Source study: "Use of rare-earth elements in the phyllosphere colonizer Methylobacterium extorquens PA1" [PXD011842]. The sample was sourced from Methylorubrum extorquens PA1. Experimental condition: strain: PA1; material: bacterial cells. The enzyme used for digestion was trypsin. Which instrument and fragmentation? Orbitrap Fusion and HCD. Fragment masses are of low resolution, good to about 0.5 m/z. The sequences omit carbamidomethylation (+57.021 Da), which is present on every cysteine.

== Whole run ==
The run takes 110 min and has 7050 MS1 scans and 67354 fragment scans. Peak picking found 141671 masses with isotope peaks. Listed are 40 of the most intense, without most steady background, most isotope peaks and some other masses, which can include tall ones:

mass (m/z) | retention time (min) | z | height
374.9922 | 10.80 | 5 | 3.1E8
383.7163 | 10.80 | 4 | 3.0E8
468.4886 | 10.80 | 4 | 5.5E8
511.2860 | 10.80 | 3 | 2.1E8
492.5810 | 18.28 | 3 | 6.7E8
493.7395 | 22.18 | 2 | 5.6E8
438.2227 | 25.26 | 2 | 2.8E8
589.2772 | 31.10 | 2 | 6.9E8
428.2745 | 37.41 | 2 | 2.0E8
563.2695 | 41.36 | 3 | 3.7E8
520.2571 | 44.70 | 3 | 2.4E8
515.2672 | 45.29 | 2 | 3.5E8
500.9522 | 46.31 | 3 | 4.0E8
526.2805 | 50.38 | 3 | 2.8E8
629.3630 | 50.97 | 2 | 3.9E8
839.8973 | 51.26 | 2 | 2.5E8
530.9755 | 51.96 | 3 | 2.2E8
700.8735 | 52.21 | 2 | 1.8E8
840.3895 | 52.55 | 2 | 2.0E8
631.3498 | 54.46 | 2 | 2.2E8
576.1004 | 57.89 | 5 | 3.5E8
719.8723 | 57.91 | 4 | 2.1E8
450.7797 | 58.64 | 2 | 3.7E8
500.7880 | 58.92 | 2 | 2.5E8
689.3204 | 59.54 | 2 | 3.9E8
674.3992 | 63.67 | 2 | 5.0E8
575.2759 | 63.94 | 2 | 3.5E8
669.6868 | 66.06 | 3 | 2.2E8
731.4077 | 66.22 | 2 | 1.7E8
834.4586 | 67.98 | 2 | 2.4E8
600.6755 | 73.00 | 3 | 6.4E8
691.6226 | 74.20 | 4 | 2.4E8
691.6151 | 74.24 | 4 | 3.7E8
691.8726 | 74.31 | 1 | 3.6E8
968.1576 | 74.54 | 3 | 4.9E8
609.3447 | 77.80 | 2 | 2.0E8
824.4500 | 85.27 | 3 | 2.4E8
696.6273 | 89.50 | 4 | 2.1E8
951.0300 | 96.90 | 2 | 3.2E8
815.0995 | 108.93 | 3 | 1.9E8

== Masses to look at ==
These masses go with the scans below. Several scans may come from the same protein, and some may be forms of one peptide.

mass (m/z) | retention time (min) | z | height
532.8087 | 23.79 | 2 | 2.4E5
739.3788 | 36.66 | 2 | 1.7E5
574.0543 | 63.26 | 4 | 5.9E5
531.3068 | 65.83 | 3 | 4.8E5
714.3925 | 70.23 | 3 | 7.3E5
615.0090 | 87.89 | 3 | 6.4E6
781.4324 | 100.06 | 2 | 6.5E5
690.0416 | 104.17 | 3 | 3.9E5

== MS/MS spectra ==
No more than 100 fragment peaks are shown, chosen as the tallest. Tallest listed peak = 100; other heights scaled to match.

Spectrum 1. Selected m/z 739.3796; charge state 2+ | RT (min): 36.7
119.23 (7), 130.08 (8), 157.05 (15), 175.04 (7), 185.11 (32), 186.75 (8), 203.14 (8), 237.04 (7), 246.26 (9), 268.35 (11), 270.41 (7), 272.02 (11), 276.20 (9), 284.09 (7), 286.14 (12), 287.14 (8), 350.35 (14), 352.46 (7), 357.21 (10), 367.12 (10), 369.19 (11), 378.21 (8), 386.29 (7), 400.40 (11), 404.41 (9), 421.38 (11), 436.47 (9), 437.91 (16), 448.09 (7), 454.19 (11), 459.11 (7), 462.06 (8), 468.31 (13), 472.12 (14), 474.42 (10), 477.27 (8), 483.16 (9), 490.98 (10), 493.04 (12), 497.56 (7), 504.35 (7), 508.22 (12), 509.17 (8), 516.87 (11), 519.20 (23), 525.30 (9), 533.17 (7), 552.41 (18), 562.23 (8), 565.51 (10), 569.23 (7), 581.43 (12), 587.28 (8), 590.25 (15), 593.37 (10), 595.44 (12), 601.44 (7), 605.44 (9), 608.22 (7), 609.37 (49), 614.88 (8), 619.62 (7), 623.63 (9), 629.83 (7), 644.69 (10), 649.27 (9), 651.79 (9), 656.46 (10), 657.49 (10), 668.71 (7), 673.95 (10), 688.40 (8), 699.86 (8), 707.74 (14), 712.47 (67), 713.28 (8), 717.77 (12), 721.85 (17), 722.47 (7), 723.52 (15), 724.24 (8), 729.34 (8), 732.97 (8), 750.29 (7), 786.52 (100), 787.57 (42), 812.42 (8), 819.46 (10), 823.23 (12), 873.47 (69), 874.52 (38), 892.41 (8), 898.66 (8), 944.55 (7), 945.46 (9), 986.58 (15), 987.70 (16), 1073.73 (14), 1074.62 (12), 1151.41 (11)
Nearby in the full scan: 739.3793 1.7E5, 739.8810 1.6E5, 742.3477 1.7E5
Annotated peaks:
157.05,y1-H2O
185.11,b2-H2O
203.14,b2
276.20,y2 or a3
286.14,b3-H2O
448.09,y4
519.20,y5
587.28,b6-H2O
590.25,y6
605.44,b6
786.52,y8
787.57,y8 M+1
873.47,y9
874.52,y9 M+1
986.58,y10
1073.73,y11
Best match: TTTTSLSPVAAGDTR (secure)

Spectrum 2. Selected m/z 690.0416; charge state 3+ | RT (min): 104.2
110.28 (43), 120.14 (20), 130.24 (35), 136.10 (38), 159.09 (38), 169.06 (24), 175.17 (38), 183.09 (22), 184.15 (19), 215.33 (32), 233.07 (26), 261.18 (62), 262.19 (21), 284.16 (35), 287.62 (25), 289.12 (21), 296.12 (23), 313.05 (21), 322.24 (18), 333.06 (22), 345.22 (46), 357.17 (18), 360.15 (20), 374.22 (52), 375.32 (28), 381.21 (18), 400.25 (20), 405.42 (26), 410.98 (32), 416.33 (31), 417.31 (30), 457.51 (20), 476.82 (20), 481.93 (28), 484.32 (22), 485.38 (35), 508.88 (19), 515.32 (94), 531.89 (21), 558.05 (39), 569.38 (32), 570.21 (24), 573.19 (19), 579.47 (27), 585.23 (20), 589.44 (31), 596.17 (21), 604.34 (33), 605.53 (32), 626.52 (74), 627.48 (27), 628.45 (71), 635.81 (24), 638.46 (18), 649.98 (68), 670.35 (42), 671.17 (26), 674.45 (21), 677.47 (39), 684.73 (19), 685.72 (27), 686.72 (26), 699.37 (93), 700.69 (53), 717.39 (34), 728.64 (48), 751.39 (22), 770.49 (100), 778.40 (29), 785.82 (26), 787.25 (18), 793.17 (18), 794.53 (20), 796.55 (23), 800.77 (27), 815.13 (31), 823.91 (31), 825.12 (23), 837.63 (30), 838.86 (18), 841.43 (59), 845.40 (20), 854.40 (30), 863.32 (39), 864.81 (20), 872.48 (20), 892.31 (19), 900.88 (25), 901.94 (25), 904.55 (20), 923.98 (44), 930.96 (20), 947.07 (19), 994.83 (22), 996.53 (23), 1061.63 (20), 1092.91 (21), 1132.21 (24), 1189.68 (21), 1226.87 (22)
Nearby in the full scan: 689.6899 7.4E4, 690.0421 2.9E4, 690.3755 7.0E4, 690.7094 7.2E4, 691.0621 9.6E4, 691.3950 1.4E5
Annotated peaks:
175.17,y1
233.07,a2
261.18,b2
345.22,y3
374.22,b3
416.33,y4
515.32,y5
628.45,y6
649.98,b13^2
699.37,y7
770.49,y8
841.43,y9
904.55,y19^2
Best match: FLIAPGEDPDTAAAALVAGLR (secure)

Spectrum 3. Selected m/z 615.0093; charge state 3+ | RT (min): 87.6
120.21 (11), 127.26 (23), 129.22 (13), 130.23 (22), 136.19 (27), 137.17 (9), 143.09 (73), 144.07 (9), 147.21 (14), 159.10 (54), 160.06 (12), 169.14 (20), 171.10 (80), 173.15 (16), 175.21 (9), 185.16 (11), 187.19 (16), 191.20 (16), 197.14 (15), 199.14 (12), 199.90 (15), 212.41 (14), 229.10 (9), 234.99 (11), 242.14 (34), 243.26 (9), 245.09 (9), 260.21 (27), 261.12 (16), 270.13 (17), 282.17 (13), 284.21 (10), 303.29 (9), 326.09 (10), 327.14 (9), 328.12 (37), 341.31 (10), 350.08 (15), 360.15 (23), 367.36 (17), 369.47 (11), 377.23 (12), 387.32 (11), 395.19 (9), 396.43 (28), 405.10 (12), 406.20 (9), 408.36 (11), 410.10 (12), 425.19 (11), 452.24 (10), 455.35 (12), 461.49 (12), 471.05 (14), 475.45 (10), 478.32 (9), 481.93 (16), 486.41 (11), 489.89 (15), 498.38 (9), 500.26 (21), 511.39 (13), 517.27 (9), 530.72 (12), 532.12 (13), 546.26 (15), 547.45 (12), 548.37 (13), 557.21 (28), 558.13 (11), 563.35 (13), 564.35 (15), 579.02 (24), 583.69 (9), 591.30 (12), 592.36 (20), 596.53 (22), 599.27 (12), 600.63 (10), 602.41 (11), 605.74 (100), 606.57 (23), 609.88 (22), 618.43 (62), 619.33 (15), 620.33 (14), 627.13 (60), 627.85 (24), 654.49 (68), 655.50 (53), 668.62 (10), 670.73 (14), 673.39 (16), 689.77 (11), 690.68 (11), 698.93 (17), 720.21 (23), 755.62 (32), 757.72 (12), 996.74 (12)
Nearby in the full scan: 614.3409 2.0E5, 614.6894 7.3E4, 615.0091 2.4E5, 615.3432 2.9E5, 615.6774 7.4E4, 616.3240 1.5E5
Annotated peaks: -
Best match: unknown

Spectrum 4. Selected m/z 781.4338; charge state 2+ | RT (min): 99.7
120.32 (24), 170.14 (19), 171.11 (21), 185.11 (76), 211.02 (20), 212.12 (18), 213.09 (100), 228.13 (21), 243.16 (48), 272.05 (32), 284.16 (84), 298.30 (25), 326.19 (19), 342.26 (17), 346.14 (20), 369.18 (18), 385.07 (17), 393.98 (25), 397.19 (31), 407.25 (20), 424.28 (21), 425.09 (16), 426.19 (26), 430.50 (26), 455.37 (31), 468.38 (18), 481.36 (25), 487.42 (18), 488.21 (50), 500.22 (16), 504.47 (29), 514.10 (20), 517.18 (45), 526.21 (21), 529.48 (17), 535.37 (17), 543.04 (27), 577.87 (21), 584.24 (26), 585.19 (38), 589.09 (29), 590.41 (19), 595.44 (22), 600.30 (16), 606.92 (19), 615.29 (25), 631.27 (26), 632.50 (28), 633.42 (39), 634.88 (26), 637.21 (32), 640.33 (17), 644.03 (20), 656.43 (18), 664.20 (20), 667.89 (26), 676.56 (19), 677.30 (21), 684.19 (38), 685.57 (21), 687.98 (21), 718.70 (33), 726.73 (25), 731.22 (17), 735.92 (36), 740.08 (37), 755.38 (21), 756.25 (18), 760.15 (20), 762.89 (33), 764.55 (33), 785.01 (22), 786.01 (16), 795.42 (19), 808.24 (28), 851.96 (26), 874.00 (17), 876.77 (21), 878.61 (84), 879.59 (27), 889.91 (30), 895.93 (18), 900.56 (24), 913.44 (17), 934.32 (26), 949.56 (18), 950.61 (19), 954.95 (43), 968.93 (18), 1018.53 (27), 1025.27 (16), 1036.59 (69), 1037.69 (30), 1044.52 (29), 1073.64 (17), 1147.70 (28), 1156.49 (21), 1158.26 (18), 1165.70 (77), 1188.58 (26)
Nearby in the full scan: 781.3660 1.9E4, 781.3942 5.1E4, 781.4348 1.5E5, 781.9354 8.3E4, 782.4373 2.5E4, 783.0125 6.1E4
Annotated peaks:
185.11,a2
213.09,b2
228.13,y2-H2O
284.16,b3
369.18,a4
397.19,b4
500.22,y5-NH3
517.18,y5
526.21,b5
595.44,b6-H2O
615.29,y6-NH3
684.19,b7
878.61,y8
879.59,y8 M+1
949.56,y9
1018.53,y10-H2O
1036.59,y10
1037.69,y10 M+1
1165.70,y11
Best match: VLALESAVFDALSAR (secure)

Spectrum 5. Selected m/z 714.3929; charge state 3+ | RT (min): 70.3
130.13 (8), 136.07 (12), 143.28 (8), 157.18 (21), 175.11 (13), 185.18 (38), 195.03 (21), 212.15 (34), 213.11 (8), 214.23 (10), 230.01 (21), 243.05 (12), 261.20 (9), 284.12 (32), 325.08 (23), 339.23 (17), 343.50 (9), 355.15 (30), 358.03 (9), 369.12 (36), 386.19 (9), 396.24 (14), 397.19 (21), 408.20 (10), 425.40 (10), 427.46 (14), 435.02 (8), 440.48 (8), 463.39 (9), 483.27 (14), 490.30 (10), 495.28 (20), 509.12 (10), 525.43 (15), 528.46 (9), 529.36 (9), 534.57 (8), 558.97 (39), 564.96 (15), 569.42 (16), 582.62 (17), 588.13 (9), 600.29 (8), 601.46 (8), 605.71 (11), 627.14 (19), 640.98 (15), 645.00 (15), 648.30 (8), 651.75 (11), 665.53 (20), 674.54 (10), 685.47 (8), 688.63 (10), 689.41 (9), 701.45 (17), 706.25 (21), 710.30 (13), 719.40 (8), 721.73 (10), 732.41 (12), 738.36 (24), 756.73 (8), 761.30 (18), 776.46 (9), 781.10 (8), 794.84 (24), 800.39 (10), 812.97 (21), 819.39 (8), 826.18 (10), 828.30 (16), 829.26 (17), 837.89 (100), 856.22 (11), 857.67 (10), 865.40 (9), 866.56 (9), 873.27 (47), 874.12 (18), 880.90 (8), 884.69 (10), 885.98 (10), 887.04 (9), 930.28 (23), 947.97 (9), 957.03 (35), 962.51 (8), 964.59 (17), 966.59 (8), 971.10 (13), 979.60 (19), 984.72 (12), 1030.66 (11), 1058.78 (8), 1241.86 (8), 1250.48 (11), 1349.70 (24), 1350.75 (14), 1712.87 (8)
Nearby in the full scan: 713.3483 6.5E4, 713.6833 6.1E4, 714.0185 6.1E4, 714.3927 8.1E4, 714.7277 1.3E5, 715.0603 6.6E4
Annotated peaks: -
Best match: none found

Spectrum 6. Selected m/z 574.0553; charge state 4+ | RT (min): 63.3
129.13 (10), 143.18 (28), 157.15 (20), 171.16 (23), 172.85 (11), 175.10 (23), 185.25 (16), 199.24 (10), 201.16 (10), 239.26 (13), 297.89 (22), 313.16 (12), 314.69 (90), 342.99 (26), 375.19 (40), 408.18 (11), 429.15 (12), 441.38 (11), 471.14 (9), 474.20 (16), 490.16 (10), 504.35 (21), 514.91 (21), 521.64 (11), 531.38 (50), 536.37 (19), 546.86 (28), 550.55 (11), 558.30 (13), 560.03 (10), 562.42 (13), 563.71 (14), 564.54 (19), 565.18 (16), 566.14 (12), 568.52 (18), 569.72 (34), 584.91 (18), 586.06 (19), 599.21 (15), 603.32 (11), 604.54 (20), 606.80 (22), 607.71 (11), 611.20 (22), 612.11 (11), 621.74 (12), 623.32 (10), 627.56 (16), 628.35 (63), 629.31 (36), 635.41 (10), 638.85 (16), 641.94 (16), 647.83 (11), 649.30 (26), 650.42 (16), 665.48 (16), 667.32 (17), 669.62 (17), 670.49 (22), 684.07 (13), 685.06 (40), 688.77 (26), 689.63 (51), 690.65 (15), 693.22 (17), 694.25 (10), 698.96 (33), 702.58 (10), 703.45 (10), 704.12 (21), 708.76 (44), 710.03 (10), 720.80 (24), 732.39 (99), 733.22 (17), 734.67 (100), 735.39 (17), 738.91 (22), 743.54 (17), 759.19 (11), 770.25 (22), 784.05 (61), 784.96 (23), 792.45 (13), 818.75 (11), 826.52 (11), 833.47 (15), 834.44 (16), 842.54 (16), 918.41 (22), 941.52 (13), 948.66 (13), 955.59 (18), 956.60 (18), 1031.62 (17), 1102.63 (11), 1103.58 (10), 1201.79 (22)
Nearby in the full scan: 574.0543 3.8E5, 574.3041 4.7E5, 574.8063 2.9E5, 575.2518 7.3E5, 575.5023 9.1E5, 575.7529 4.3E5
Annotated peaks:
143.18,a2
157.15,y1-H2O
171.16,b2
175.10,y1
314.69,b6^2 or y6^2
375.19,y3
474.20,y4
531.38,y5
546.86,y10^2
569.72,precursor-H2O^4
603.32,y11^2
628.35,y6 or b6
708.76,y19^3
732.39,y20^3
734.67,b13^2
784.05,b14^2
826.52,y8
833.47,b15^2 or y15^2
941.52,b9
955.59,y9
Best match: VAEDRGDVVFLHEVVPGVAER (secure)

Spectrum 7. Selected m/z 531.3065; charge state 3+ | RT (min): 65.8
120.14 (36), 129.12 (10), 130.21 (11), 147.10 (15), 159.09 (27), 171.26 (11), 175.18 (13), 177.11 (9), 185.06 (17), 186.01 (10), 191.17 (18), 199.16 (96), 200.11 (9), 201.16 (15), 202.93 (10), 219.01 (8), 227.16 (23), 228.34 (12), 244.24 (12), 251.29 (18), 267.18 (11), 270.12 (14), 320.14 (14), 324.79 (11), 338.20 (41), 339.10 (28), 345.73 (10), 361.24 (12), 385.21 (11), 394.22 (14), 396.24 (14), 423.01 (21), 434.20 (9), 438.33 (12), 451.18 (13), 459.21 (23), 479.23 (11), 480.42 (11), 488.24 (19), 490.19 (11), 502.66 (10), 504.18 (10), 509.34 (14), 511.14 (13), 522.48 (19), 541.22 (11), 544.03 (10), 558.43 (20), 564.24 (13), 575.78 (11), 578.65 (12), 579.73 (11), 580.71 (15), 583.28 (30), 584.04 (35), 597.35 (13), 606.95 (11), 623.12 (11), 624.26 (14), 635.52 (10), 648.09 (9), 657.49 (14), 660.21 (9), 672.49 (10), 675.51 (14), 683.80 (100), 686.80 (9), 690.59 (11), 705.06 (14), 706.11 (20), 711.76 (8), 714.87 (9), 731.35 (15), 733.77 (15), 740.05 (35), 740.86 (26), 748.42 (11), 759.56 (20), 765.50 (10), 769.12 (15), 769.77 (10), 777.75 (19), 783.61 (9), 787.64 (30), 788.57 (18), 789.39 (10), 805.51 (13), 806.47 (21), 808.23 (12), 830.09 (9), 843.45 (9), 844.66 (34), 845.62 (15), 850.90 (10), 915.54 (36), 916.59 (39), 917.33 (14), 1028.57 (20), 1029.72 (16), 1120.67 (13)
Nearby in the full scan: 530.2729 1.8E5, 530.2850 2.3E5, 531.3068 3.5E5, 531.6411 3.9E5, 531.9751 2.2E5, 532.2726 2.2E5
Annotated peaks:
129.12,y1-H2O
147.10,y1
199.16,a2
227.16,b2
361.24,y3
394.22,y7^2 or b8-H2O^2
423.01,y8^2
564.24,b5
583.28,y11^2
648.09,y12^2
683.80,y13^2
740.05,y14^2
748.42,b7
805.51,b8
844.66,y8
845.62,y8 M+1
915.54,y9
1028.57,y10
1029.72,y10 M+1
Best match: LLAEHLAGPLTDLTK (secure)

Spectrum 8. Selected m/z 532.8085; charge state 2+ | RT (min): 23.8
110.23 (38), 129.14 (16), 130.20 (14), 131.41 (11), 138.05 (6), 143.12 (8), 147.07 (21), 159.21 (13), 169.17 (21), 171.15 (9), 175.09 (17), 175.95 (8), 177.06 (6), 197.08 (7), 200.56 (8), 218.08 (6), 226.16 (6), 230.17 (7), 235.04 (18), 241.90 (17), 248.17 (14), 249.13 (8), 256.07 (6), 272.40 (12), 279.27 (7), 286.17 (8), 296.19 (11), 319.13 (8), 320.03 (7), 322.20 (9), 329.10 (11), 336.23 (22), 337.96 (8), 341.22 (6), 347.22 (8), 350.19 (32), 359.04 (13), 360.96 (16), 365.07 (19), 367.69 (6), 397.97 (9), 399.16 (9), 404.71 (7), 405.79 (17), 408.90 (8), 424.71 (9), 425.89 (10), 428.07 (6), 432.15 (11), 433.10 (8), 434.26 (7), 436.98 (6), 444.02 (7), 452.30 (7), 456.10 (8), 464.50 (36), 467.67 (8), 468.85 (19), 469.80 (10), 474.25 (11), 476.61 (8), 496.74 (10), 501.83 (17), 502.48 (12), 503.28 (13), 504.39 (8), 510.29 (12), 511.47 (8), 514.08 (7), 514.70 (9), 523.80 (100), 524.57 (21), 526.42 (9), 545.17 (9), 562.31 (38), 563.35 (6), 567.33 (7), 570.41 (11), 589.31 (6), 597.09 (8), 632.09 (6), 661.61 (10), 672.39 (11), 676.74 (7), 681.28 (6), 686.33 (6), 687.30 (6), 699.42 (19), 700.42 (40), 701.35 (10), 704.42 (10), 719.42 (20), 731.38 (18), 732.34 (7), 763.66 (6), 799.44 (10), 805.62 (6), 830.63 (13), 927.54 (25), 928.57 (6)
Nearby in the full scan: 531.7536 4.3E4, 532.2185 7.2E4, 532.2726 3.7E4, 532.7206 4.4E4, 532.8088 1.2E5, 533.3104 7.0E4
Annotated peaks:
147.07,y1
230.17,y2-H2O
235.04,b2
248.17,y2
432.15,y4
464.50,y9^2
503.28,y5
523.80,precursor-H2O^2
562.31,b5
563.35,b5 M+1
686.33,b7-H2O
704.42,b7
731.38,y7
732.34,y7 M+1
799.44,b8-H2O
927.54,y9
928.57,y9 M+1
Best match: HPVVEAALTK (secure)

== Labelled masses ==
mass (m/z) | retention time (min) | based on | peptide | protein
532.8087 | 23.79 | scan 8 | HPVVEAALTK | mutS
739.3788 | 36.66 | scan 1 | TTTTSLSPVAAGDTR | PhnA-like protein (A0AAX3WJ07)
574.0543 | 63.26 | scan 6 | VAEDRGDVVFLHEVVPGVAER | mutS
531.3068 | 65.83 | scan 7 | LLAEHLAGPLTDLTK | mutS
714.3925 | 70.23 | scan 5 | unlabelled | -
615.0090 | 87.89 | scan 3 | unlabelled | -
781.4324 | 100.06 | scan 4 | VLALESAVFDALSAR | mutS
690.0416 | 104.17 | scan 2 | FLIAPGEDPDTAAAALVAGLR | GNAT family N-acetyltransferase (A0A1S1P1D9)

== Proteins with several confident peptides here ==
- Scans 4, 6, 7 and 8: 4 peptides of DNA mismatch repair protein MutS (mutS, A0AAX3WD35, Methylorubrum extorquens). These scans cover residues 339-353, 563-577, 628-637 and 797-817 of its 916 residues.